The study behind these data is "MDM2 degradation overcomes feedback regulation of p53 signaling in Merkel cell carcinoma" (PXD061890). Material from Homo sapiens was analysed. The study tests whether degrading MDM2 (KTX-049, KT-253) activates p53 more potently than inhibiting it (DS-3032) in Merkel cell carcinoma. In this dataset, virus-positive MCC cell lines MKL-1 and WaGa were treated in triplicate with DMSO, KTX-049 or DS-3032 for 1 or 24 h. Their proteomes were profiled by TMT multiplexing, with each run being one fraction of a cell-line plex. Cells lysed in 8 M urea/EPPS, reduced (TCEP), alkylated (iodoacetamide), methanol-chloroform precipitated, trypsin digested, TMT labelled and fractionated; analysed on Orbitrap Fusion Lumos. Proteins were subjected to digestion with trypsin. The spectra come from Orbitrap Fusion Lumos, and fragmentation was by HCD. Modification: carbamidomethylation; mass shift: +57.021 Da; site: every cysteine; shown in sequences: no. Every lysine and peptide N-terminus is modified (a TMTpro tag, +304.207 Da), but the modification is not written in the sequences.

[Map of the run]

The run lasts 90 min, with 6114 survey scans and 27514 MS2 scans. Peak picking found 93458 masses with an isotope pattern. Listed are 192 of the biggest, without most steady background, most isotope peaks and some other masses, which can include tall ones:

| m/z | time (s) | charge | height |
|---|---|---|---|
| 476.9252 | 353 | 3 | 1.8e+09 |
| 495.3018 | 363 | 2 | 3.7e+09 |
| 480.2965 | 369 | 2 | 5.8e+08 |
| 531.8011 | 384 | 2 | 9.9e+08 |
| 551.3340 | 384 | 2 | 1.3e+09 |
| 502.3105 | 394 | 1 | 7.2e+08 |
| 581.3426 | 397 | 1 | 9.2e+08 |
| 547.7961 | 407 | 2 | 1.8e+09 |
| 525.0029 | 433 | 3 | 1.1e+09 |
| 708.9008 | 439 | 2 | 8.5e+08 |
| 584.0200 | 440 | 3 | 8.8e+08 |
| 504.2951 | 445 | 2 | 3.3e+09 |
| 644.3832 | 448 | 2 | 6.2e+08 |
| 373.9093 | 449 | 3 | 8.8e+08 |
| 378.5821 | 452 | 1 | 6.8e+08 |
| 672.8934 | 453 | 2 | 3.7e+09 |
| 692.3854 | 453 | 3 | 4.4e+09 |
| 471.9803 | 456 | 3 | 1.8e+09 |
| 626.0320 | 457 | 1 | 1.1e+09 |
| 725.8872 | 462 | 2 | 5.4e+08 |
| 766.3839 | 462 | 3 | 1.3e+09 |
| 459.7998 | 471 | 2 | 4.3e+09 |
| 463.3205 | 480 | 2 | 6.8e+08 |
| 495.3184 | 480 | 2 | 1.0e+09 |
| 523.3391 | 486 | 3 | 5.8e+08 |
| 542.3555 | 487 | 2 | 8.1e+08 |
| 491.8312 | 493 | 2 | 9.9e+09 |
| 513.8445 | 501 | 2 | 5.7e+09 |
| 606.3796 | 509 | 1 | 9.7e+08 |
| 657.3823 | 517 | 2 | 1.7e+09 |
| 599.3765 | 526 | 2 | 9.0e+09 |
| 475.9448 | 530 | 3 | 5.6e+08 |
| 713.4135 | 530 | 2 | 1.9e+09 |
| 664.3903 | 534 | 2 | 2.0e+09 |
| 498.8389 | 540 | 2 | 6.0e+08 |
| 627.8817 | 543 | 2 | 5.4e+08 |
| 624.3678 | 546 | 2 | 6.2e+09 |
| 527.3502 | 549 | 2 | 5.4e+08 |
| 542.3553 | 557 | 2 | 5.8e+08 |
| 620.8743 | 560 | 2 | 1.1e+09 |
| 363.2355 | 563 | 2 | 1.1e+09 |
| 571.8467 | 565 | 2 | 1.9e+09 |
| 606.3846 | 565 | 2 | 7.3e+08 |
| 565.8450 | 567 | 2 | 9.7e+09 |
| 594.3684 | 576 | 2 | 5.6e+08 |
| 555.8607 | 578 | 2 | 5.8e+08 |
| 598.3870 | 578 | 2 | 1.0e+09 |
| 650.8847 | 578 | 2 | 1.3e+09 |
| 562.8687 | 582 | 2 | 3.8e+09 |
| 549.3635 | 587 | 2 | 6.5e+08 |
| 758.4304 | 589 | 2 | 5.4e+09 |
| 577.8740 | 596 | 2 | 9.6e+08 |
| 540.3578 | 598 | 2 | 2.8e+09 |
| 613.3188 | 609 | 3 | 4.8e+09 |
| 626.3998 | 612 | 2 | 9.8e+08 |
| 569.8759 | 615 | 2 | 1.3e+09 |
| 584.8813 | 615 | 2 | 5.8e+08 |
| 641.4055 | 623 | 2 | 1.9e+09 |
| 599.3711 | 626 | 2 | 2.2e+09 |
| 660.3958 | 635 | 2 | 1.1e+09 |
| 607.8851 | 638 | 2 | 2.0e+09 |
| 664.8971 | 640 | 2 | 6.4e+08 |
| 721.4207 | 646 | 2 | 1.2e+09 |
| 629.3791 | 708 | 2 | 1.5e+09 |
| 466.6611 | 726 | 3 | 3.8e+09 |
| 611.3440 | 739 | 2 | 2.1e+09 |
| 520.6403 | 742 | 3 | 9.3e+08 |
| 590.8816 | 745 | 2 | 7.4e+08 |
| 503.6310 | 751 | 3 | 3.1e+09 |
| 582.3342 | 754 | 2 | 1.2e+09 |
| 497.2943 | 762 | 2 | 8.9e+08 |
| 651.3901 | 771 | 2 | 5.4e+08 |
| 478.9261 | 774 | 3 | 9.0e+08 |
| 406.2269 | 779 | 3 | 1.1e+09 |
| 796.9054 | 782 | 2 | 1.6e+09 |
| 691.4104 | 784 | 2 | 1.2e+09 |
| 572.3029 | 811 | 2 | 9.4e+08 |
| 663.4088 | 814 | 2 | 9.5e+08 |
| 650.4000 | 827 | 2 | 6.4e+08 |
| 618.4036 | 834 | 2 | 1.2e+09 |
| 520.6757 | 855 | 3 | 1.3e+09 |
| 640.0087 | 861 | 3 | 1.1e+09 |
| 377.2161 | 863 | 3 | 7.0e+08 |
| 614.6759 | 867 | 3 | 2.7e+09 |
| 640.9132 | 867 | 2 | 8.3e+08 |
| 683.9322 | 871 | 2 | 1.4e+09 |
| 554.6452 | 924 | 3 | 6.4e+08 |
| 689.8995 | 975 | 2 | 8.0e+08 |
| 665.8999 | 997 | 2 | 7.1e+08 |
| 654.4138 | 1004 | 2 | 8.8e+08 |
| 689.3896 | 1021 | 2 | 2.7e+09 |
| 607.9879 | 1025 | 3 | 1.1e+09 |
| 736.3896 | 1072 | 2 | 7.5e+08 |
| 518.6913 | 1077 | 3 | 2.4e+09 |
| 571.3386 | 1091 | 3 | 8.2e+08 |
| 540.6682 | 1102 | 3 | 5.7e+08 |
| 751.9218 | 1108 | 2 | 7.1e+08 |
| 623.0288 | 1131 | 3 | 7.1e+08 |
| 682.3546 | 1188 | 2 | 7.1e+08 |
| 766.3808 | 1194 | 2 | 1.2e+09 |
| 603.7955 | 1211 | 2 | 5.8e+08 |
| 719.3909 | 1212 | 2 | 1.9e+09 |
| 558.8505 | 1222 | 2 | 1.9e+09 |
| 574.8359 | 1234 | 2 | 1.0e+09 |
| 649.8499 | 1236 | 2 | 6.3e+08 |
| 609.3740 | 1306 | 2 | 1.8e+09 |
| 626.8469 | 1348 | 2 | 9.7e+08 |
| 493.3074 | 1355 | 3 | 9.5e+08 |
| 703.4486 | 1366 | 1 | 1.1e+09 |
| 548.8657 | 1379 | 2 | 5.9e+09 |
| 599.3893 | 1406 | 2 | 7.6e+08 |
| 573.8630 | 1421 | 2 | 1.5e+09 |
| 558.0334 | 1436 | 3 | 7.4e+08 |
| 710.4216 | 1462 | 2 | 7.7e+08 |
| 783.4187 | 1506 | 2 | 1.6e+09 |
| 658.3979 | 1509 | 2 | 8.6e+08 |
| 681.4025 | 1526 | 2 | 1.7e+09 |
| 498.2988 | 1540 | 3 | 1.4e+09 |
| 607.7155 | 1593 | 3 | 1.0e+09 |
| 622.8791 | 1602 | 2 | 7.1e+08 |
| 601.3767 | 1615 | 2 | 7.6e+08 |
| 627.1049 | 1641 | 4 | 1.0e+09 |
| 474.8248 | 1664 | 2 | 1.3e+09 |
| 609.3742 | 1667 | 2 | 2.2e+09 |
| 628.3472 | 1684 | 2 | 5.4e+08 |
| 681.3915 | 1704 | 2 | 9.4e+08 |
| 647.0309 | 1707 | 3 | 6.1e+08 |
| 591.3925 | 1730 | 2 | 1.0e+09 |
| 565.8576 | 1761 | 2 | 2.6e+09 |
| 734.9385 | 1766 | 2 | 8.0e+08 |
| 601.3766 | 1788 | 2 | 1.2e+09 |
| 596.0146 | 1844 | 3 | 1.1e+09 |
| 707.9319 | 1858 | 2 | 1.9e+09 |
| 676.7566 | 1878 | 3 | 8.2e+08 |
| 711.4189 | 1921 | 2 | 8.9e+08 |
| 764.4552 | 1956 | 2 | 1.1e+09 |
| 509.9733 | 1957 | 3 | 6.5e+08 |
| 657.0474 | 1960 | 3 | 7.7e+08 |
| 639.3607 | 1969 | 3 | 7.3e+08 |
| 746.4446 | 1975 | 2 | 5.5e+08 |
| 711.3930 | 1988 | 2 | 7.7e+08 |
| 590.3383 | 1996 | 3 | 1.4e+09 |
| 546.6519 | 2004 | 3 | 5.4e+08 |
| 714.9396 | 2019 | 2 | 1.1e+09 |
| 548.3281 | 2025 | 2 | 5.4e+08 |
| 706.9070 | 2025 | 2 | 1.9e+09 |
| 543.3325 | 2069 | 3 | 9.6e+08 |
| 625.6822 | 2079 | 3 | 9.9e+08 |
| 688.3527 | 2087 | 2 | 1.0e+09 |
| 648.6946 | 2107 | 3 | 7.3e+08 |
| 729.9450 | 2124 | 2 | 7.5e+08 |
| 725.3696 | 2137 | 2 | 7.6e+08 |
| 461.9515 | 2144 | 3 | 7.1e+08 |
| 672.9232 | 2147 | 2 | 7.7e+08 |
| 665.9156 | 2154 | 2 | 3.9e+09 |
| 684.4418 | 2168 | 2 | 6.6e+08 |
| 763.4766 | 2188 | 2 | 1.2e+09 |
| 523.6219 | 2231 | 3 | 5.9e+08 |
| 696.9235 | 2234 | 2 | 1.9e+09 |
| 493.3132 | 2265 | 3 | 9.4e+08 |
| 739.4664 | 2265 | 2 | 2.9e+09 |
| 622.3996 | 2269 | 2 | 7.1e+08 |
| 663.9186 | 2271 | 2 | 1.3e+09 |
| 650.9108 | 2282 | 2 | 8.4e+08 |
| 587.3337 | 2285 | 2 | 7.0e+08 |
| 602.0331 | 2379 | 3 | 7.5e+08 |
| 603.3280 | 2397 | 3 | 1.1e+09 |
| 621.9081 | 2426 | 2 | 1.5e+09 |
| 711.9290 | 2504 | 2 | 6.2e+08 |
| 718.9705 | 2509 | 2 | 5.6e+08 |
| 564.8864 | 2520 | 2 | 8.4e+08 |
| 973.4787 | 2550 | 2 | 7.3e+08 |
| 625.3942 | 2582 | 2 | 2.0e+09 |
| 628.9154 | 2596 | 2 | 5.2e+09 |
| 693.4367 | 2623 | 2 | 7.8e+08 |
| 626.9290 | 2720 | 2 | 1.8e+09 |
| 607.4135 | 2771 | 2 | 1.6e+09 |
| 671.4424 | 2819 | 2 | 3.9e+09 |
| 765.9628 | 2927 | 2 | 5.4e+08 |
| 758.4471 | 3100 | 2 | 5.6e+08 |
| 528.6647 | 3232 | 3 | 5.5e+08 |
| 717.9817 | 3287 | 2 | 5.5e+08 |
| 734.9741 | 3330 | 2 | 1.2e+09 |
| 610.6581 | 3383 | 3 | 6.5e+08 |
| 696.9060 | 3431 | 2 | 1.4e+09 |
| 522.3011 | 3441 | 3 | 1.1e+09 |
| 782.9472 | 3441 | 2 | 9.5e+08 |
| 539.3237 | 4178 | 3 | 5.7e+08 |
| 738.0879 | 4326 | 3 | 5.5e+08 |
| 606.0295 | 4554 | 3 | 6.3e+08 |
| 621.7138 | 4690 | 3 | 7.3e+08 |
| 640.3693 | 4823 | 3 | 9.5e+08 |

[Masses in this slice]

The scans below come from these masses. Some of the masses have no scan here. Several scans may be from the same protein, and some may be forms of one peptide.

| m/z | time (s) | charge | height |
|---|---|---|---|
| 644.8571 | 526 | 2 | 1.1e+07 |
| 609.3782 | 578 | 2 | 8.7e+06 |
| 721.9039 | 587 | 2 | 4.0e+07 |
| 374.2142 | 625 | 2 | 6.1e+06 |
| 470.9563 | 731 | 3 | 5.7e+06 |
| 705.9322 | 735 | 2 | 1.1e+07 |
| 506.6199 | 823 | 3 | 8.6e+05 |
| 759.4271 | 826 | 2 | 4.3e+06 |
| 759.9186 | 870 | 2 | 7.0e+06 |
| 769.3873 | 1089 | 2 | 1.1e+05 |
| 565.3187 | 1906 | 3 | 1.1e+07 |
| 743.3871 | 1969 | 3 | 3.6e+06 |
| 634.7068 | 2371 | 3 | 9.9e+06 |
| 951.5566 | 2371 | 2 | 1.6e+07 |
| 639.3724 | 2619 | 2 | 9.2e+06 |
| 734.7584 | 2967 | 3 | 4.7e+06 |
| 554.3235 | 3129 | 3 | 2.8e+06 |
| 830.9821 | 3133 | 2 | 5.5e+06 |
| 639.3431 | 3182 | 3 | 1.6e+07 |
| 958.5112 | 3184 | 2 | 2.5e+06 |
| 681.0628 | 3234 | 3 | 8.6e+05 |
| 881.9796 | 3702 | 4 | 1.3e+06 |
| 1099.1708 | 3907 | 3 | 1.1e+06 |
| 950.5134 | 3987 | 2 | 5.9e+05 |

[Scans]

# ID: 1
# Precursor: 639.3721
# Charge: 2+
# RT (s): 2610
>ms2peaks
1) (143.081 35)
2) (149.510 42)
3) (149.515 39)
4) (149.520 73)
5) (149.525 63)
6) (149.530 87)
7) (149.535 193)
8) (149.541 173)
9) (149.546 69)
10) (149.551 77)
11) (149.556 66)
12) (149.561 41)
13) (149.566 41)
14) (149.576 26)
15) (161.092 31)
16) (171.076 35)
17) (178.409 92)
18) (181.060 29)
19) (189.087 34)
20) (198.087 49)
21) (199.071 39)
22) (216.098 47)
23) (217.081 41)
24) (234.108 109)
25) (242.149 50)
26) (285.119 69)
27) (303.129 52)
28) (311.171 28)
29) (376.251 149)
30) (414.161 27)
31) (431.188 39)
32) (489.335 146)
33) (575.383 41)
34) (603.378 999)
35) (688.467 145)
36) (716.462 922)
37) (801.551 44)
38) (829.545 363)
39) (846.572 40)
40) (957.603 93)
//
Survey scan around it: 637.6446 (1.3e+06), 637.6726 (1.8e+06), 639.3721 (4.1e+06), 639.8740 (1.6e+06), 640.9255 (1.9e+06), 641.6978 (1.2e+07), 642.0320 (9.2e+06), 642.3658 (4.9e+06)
Fragment ions: y2 234.108; b1 376.251; b2 489.335; b3 603.378; b4 716.462; b5 829.545; b6 957.603; y2-H2O 216.098; y2-NH3 217.081; y3-H2O 303.129; y4-H2O 431.188; a3 575.383; a4 688.467; a5 801.551; int(ST-CO) 161.092; int(ST-H2O) 171.076; int(ST) 189.087; int(LQ) 242.149
Suggested sequence: ALNILQSTN
Certainty: secure

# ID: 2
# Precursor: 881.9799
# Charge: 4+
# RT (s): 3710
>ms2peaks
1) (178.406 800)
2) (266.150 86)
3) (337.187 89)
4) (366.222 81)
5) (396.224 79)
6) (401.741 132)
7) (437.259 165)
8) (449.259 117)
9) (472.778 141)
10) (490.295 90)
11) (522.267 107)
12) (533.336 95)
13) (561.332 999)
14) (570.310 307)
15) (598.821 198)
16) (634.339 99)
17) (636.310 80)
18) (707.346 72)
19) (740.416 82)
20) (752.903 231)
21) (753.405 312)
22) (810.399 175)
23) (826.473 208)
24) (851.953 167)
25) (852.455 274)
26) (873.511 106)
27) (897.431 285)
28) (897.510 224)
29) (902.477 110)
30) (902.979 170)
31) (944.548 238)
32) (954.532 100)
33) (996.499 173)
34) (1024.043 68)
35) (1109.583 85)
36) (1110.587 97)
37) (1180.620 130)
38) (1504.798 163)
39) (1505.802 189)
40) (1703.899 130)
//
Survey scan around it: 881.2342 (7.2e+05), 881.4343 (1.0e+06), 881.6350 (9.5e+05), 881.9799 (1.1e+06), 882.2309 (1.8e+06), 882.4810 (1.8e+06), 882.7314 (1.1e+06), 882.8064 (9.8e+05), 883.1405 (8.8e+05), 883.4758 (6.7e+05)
Fragment ions: y6 810.399; y7 897.431; y8 996.499; y9 1109.583; y10 1180.620; y14 1504.798; y14++ 752.903; y16++ 851.953; y17++ 902.477; b2 490.295; b3 561.332; b6 826.473; b7 897.510; b8 954.532; a3 533.336; int(APP) 266.150; int(APPA) 337.187; int(PGGLA) 396.224; int(PPAAGQ) 522.267; y14++ M+1 753.405; y16++ M+1 852.455; y17++ M+1 902.979; y9 M+1 1110.587; y14 M+1 1505.802
Suggested sequence: QGAPPAAGQGGALVELTPTPGGLALVSPYHTHR
Certainty: probable

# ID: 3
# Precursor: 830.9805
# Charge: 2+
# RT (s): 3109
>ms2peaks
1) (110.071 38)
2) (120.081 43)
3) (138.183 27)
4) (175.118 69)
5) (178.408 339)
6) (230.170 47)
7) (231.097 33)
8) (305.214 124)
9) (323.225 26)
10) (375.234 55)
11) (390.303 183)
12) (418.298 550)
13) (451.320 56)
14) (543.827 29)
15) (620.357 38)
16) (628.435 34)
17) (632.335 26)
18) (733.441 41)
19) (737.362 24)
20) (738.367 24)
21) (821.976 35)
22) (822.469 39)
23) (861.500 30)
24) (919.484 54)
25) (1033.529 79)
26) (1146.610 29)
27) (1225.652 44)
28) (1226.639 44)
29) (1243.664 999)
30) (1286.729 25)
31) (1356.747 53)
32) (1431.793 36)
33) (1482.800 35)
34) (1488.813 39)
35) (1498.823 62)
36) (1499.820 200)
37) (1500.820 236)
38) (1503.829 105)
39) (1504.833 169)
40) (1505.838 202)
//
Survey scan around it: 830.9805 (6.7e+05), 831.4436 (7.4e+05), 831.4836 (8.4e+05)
Fragment ions: y1 175.118; y3 375.234; y6 632.335; y9 919.484; y10 1033.529; y11 1146.610; y12 1243.664; b1 418.298; b3 628.435; b10 1286.729; y12-H2O 1225.652; y12-NH3 1226.639; a1 390.303; precursor-H2O++ 821.976; precursor-NH3++ 822.469; tag ion 305.214
Suggested sequence: LPLNSSLGAELSR
Certainty: secure

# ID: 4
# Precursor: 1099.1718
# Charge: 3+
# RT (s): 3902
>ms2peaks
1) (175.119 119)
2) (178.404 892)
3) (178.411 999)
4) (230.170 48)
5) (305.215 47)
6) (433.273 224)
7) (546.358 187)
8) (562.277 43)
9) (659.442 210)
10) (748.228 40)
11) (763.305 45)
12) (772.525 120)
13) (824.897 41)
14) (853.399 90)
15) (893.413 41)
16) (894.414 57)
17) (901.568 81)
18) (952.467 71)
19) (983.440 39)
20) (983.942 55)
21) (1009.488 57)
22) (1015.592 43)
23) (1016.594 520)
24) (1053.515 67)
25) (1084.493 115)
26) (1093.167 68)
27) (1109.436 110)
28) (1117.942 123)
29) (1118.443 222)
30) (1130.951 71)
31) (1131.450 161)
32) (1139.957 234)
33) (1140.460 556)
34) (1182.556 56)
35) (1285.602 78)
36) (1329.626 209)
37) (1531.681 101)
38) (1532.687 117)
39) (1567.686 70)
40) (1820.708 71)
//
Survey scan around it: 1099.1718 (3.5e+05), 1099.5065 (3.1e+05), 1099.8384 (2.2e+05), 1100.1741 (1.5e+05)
Fragment ions: none
Suggested sequence: no peptide assigned

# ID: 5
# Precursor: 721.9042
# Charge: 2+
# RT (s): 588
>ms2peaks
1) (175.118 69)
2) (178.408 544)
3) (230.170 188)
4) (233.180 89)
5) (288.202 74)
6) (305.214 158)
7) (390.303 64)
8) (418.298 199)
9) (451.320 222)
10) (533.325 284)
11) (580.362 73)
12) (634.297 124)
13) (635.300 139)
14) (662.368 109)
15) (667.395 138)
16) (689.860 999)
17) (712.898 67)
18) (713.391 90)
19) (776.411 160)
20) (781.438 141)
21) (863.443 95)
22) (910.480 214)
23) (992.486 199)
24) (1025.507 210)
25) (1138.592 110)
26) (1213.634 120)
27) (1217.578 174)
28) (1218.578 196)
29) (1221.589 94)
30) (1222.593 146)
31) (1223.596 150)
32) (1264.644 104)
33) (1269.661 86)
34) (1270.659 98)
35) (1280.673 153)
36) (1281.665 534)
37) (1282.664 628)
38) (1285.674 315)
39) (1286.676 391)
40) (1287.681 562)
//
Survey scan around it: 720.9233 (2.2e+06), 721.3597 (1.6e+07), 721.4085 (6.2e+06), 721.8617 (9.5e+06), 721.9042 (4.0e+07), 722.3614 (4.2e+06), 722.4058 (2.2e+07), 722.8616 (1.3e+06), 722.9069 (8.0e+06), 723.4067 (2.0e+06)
Fragment ions: y1 451.320; y2 580.362; y3 667.395; y4 781.438; y5 910.480; y6 1025.507; b1 418.298; b2 533.325; b3 662.368; b4 776.411; b5 863.443; b6 992.486; a1 390.303; precursor-H2O++ 712.898; precursor-NH3++ 713.391; tag ion 305.214
Suggested sequence: LDENSEK
Certainty: secure

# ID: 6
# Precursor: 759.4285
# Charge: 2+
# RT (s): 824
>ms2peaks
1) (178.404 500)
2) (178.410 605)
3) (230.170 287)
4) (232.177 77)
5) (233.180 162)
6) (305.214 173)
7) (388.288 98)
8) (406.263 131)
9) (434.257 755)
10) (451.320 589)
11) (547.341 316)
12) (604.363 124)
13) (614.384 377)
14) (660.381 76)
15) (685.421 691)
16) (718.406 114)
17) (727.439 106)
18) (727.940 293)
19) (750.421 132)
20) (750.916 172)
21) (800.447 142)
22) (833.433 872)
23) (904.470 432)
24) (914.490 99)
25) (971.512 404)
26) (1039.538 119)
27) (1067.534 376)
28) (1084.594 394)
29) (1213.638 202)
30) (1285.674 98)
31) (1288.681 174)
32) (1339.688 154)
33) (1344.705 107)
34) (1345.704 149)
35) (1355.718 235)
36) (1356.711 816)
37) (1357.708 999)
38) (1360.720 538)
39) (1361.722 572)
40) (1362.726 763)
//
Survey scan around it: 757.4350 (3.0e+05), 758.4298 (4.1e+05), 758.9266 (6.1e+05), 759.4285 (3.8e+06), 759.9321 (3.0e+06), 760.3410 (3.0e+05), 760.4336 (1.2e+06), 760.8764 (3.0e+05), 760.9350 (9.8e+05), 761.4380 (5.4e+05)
Fragment ions: y1 451.320; y2 614.384; y3 685.421; y4 800.447; y5 914.490; y6 971.512; y7 1084.594; b1 434.257; b2 547.341; b3 604.363; b4 718.406; b5 833.433; b6 904.470; b7 1067.534; a1 406.263; a7 1039.538; precursor-H2O++ 750.421; precursor-NH3++ 750.916; tag ion 305.214
Suggested sequence: ELGNDAYK
Certainty: secure

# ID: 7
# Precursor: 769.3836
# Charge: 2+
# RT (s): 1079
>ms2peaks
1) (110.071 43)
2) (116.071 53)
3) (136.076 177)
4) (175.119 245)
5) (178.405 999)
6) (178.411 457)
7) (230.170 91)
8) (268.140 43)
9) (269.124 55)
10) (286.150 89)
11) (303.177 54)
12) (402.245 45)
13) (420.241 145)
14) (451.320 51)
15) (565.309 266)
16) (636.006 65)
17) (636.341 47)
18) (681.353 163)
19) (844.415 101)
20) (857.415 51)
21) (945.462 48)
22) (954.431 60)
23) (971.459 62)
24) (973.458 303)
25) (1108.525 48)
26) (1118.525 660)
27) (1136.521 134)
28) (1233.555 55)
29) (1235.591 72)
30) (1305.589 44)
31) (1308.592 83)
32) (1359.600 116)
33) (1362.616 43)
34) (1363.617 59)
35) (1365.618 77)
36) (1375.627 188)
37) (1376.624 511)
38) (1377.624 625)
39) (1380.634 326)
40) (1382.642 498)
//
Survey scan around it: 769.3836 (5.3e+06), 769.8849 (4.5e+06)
Fragment ions: y1 175.119; y2 303.177; y3 402.245; y4 565.309; y6 857.415; y7 971.459; y8 1118.525; b1 420.241; b3 681.353; b4 844.415; b5 973.458; b6 1136.521; b7 1235.591; y2-NH3 286.150; y7-NH3 954.431; a5 945.462; a6 1108.525; imm(Y) 136.076
Suggested sequence: DFNYEYVQR
Certainty: secure

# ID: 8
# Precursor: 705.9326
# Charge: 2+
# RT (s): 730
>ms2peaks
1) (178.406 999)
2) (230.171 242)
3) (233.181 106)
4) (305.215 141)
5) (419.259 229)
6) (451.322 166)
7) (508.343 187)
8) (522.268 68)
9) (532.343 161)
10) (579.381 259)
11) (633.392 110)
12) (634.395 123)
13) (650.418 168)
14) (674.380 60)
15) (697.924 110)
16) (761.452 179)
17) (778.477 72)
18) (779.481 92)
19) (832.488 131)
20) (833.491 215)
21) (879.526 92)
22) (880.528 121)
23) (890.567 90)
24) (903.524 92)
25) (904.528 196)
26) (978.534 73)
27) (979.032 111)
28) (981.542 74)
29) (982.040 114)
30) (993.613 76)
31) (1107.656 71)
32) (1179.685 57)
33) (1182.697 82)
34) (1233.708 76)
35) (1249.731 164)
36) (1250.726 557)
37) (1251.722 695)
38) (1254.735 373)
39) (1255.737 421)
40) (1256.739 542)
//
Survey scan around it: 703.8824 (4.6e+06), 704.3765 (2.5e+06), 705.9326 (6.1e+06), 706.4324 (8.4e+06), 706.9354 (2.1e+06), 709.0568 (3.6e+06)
Fragment ions: y1 451.322; y2 508.343; y3 579.381; y4 650.418; y5 778.477; y6 879.526; b1 419.259; b2 532.343; b3 633.392; b4 761.452; b5 832.488; b6 903.524; tag ion 305.215
Suggested sequence: NLTQAAGK
Certainty: secure

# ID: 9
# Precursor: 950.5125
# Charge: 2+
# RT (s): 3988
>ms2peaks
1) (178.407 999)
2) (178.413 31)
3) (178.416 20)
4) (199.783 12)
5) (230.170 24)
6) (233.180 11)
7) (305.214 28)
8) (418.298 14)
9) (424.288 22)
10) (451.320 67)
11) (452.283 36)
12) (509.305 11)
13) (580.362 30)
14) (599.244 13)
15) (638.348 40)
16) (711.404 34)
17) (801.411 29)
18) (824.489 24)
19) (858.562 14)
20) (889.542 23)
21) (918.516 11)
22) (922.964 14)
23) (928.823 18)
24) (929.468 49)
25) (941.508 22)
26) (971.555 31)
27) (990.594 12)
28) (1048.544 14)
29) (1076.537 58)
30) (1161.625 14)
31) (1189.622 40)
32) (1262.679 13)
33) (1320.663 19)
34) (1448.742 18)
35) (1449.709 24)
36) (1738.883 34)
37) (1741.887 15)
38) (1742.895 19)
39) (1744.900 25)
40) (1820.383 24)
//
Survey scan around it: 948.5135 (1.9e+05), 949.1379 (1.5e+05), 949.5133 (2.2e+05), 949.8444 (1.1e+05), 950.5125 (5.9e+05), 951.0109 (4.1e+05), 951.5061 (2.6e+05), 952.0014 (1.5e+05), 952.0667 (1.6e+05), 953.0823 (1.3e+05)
Fragment ions: y1 451.320; y2 580.362; y3 711.404; y4 824.489; y5 971.555; y7 1262.679; y9 1448.742; b1 452.283; b2 509.305; b3 638.348; b4 801.411; b5 929.468; b6 1076.537; b7 1189.622; b8 1320.663; b9 1449.709; a1 424.288; a6 1048.544; a7 1161.625; precursor-H2O++ 941.508; tag ion 305.214
Suggested sequence: FGEYQFLMEK
Certainty: secure

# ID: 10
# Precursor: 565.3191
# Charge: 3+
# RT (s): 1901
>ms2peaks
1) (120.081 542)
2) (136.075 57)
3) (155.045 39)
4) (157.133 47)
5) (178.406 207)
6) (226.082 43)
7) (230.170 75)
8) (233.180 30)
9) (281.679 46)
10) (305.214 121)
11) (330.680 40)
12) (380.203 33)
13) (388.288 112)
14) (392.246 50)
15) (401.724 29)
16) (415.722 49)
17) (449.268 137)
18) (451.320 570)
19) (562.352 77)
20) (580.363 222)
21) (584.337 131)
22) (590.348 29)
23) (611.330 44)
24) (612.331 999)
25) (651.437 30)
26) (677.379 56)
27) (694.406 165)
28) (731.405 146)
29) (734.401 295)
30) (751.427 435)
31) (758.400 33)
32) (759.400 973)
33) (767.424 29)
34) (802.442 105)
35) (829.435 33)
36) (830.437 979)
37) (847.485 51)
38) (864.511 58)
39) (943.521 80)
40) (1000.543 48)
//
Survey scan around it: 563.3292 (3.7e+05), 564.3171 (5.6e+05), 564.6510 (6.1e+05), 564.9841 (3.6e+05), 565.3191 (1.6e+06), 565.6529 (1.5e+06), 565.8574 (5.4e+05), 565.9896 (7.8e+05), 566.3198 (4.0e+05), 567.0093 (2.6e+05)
Fragment ions: y1 451.320; y2 580.363; y3 694.406; y4 751.427; y5 864.511; b1 392.246; b2 449.268; b3 612.331; b4 759.400; b5 830.437; b6 943.521; b7 1000.543; y2-H2O 562.352; y2-H2O++ 281.679; y3-NH3 677.379; y4-NH3 734.401; y5-NH3 847.485; a3 584.337; a4 731.405; a5 802.442; imm(F) 120.081; imm(Y) 136.075; tag ion 305.214
Suggested sequence: SGYFALGNEK
Certainty: secure

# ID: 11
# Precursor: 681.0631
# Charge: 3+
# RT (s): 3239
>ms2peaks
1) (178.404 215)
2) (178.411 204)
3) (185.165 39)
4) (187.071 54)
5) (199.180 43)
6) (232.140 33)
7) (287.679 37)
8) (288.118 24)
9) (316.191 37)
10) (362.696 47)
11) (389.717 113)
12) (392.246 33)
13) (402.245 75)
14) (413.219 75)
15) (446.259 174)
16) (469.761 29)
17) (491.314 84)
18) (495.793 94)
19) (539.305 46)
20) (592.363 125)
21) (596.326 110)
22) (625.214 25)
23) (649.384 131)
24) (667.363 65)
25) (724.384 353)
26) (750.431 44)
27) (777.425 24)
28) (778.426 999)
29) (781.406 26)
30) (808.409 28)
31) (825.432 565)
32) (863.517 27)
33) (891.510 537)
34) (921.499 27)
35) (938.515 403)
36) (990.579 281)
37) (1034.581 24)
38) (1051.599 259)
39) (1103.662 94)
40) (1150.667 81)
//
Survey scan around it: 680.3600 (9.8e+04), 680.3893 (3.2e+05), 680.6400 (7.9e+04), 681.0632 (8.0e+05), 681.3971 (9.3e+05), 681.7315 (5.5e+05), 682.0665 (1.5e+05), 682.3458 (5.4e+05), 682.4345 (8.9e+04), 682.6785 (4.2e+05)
Fragment ions: y2 232.140; y4 402.245; y5 539.305; y6 596.326; y7 667.363; y8 724.384; y8++ 362.696; y9 825.432; y9++ 413.219; y10 938.515; y10++ 469.761; y11 1051.599; y12 1150.667; b1 392.246; b2 491.314; b3 592.363; b4 649.384; b5 778.426; b6 891.510; b7 990.579; b8 1103.662; y9-NH3 808.409; y11-NH3 1034.581; a5 750.431; a6 863.517; int(GE) 187.071; int(TGE) 288.118
Suggested sequence: SVTGEIVLITGAGHGIGR
Certainty: secure

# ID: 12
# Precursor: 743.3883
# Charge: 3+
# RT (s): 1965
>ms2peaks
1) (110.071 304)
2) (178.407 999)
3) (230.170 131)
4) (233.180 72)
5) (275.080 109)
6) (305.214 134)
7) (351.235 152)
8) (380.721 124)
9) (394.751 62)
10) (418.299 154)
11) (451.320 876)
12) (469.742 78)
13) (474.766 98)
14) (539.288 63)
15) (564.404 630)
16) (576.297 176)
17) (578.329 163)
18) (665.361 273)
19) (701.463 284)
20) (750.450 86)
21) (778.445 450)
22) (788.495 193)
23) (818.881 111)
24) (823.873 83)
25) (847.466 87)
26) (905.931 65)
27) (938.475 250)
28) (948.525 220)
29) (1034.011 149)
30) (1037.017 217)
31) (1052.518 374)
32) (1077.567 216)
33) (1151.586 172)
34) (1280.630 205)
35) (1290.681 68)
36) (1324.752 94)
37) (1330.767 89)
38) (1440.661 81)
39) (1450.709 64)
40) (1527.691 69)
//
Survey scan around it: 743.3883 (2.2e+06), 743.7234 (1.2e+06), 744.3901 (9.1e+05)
Fragment ions: y1 451.320; y2 564.404; y3 701.463; y3++ 351.235; y4 788.495; y4++ 394.751; y5 948.525; y5++ 474.766; y6 1077.567; y6++ 539.288; y8 1290.681; y9 1450.709; y12++ 905.931; b1 418.299; b2 578.329; b3 665.361; b4 778.445; b5 938.475; b6 1052.518; b7 1151.586; b8 1280.630; b9 1440.661; b10 1527.691; b11-H2O++ 823.873; a4 750.450; int(CN) 275.080; imm(H) 110.071; tag ion 305.214
Suggested sequence: LCSLCNVECSHLK
Certainty: secure

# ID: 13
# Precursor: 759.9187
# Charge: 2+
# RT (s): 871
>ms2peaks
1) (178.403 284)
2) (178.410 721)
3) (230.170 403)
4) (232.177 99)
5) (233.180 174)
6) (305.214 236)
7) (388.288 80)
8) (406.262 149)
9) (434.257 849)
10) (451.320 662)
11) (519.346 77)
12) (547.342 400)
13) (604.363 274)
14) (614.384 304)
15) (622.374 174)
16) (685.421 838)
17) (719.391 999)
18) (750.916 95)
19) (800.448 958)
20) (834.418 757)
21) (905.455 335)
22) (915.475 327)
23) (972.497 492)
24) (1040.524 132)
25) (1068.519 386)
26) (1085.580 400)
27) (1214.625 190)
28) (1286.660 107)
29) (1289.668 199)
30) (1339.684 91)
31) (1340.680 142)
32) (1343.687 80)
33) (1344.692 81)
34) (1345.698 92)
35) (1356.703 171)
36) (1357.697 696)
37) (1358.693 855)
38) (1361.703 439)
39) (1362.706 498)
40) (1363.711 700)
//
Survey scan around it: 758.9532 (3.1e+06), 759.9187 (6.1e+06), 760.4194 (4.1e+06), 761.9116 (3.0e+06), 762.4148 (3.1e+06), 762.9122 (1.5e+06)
Against scan 6, the neutral mass is about 0.98 Da heavier. Recurring here: that scan's b1, b2, b3, y1, y2, y3 and y4. Moved by the same mass: that scan's b4 to 719.391, b5 to 834.418, b6 to 905.455, b7 to 1068.519, y5 to 915.475.
Fragment ions: y1 451.320; y2 614.384; y3 685.421; y4 800.448; y5 915.475; y6 972.497; y7 1085.580; b1 434.257; b2 547.342; b3 604.363; b4 719.391; b5 834.418; b6 905.455; b7 1068.519; a1 406.262; a2 519.346; a7 1040.524; precursor-H2O++ 750.916; tag ion 305.214
Suggested sequence: ELGN[+0.9840]DAYK
Certainty: secure

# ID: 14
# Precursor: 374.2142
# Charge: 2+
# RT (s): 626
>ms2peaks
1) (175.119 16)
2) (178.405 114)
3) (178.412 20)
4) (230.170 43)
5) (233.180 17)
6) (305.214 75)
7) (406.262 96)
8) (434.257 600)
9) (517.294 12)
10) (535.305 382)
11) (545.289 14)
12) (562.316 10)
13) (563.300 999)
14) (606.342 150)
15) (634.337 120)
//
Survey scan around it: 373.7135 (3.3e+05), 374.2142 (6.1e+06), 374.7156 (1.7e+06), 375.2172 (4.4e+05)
Fragment ions: none
Suggested sequence: no confident match

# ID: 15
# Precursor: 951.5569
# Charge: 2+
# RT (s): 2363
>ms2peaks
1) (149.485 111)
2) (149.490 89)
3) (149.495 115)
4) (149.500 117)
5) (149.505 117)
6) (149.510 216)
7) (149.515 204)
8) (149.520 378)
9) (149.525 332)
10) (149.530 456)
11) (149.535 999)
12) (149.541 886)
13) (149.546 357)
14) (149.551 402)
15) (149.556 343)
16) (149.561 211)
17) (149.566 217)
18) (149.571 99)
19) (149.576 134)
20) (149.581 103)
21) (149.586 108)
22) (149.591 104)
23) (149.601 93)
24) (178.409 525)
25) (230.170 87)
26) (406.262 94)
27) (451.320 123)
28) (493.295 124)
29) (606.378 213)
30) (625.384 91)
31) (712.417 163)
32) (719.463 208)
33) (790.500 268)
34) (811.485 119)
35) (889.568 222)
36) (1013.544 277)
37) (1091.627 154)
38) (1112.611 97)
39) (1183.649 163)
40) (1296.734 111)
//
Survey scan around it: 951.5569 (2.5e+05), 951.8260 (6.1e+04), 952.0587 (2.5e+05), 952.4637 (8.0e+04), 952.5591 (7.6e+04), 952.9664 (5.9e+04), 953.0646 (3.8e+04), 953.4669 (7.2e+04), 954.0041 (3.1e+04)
Fragment ions: y1 451.320; y3 625.384; y4 712.417; y5 811.485; y7 1013.544; y8 1112.611; y9 1183.649; y10 1296.734; b1 406.262; b2 493.295; b3 606.378; b4 719.463; b5 790.500; b6 889.568; b8 1091.627
Suggested sequence: TSILAVSDVSSSK
Certainty: secure

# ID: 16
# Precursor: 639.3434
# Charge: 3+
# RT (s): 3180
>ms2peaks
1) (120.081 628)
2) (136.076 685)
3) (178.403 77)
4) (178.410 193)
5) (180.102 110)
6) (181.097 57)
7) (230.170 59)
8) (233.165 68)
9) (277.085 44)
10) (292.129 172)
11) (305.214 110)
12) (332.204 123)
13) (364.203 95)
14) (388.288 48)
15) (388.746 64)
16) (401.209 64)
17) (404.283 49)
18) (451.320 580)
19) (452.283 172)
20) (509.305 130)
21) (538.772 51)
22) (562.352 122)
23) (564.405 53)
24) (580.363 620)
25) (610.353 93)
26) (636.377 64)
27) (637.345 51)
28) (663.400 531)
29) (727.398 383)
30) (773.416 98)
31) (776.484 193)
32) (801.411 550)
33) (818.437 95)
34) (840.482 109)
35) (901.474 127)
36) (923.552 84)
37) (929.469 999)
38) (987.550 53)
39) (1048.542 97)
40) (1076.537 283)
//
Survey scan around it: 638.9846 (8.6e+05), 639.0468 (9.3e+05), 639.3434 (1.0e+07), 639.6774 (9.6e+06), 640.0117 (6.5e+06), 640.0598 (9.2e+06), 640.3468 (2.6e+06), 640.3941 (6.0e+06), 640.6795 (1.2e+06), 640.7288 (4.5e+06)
Relative to scan 9, the neutral mass is about 16.00 Da heavier. Recurring here: that scan's b1, b2, b4, b5, b6, y1 and y2. Moved by the same mass: scan 9's y3 to 727.398, y4 to 840.482, y5 to 987.550.
Fragment ions: y1 451.320; y2 580.363; y3 727.398; y3++ 364.203; y4 840.482; y5 987.550; b1 452.283; b2 509.305; b4 801.411; b5 929.469; b6 1076.537; y2-H2O 562.352; y3-CH4SO 663.400; y3-CH4SO++ 332.204; y4-CH4SO 776.484; y5-CH4SO 923.552; a3 610.353; a4 773.416; a5 901.474; a6 1048.542; int(M[+15.9949]E) 277.085; int(YQ) 292.129; imm(F) 120.081; imm(Y) 136.076; tag ion 305.214
Suggested sequence: FGEYQFLM[+15.9949]EK
Certainty: secure

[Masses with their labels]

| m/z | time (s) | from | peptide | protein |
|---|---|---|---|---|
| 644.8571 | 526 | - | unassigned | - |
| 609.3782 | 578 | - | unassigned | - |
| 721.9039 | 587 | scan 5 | LDENSEK | CDK12 |
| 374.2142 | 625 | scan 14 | unassigned | - |
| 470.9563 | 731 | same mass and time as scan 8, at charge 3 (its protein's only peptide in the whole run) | NLTQAAGK | DPH2 (rests on one peptide) |
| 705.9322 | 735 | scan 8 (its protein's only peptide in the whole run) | NLTQAAGK | DPH2 (rests on one peptide) |
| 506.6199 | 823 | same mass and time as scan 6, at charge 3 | ELGNDAYK | STIP1 |
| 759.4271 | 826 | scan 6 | ELGNDAYK | STIP1 |
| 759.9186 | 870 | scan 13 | ELGN[+0.9840]DAYK | STIP1 |
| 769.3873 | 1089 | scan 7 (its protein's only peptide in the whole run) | DFNYEYVQR | KDM2B (rests on one peptide) |
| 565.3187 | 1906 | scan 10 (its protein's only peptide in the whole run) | SGYFALGNEK | UTP18 (rests on one peptide) |
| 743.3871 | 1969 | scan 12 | LCSLCNVECSHLK | ZNF638 |
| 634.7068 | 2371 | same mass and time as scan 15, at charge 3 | TSILAVSDVSSSK | ZNF638 |
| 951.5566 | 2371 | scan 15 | TSILAVSDVSSSK | ZNF638 |
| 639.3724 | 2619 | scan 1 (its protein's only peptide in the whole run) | ALNILQSTN | RFC5 (rests on one peptide) |
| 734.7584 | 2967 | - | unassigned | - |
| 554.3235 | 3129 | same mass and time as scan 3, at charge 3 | LPLNSSLGAELSR | CDK12 |
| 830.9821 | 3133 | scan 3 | LPLNSSLGAELSR | CDK12 |
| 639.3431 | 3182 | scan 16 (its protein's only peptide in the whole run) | FGEYQFLM[+15.9949]EK | TIFA (rests on one peptide) |
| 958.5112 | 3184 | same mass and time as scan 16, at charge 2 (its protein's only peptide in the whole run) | FGEYQFLM[+15.9949]EK | TIFA (rests on one peptide) |
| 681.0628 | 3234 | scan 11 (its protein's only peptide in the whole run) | SVTGEIVLITGAGHGIGR | HSD17B11 (rests on one peptide) |
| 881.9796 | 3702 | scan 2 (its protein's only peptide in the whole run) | QGAPPAAGQGGALVELTPTPGGLALVSPYHTHR | C1orf50 (rests on one peptide) |
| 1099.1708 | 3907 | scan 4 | unassigned | - |
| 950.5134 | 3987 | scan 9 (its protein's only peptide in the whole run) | FGEYQFLMEK | TIFA (rests on one peptide) |

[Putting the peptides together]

- Scans 3 and 5: 2 peptides of Cyclin-dependent kinase 12 (CDK12, Q9NYV4). These scans cover residues 389-401 and 483-489 of its 1490 residues.
- Scans 12 and 15: 2 peptides of Zinc finger protein 638 (ZNF638, Q14966). These scans cover residues 427-439 and 1379-1391 of its 1978 residues.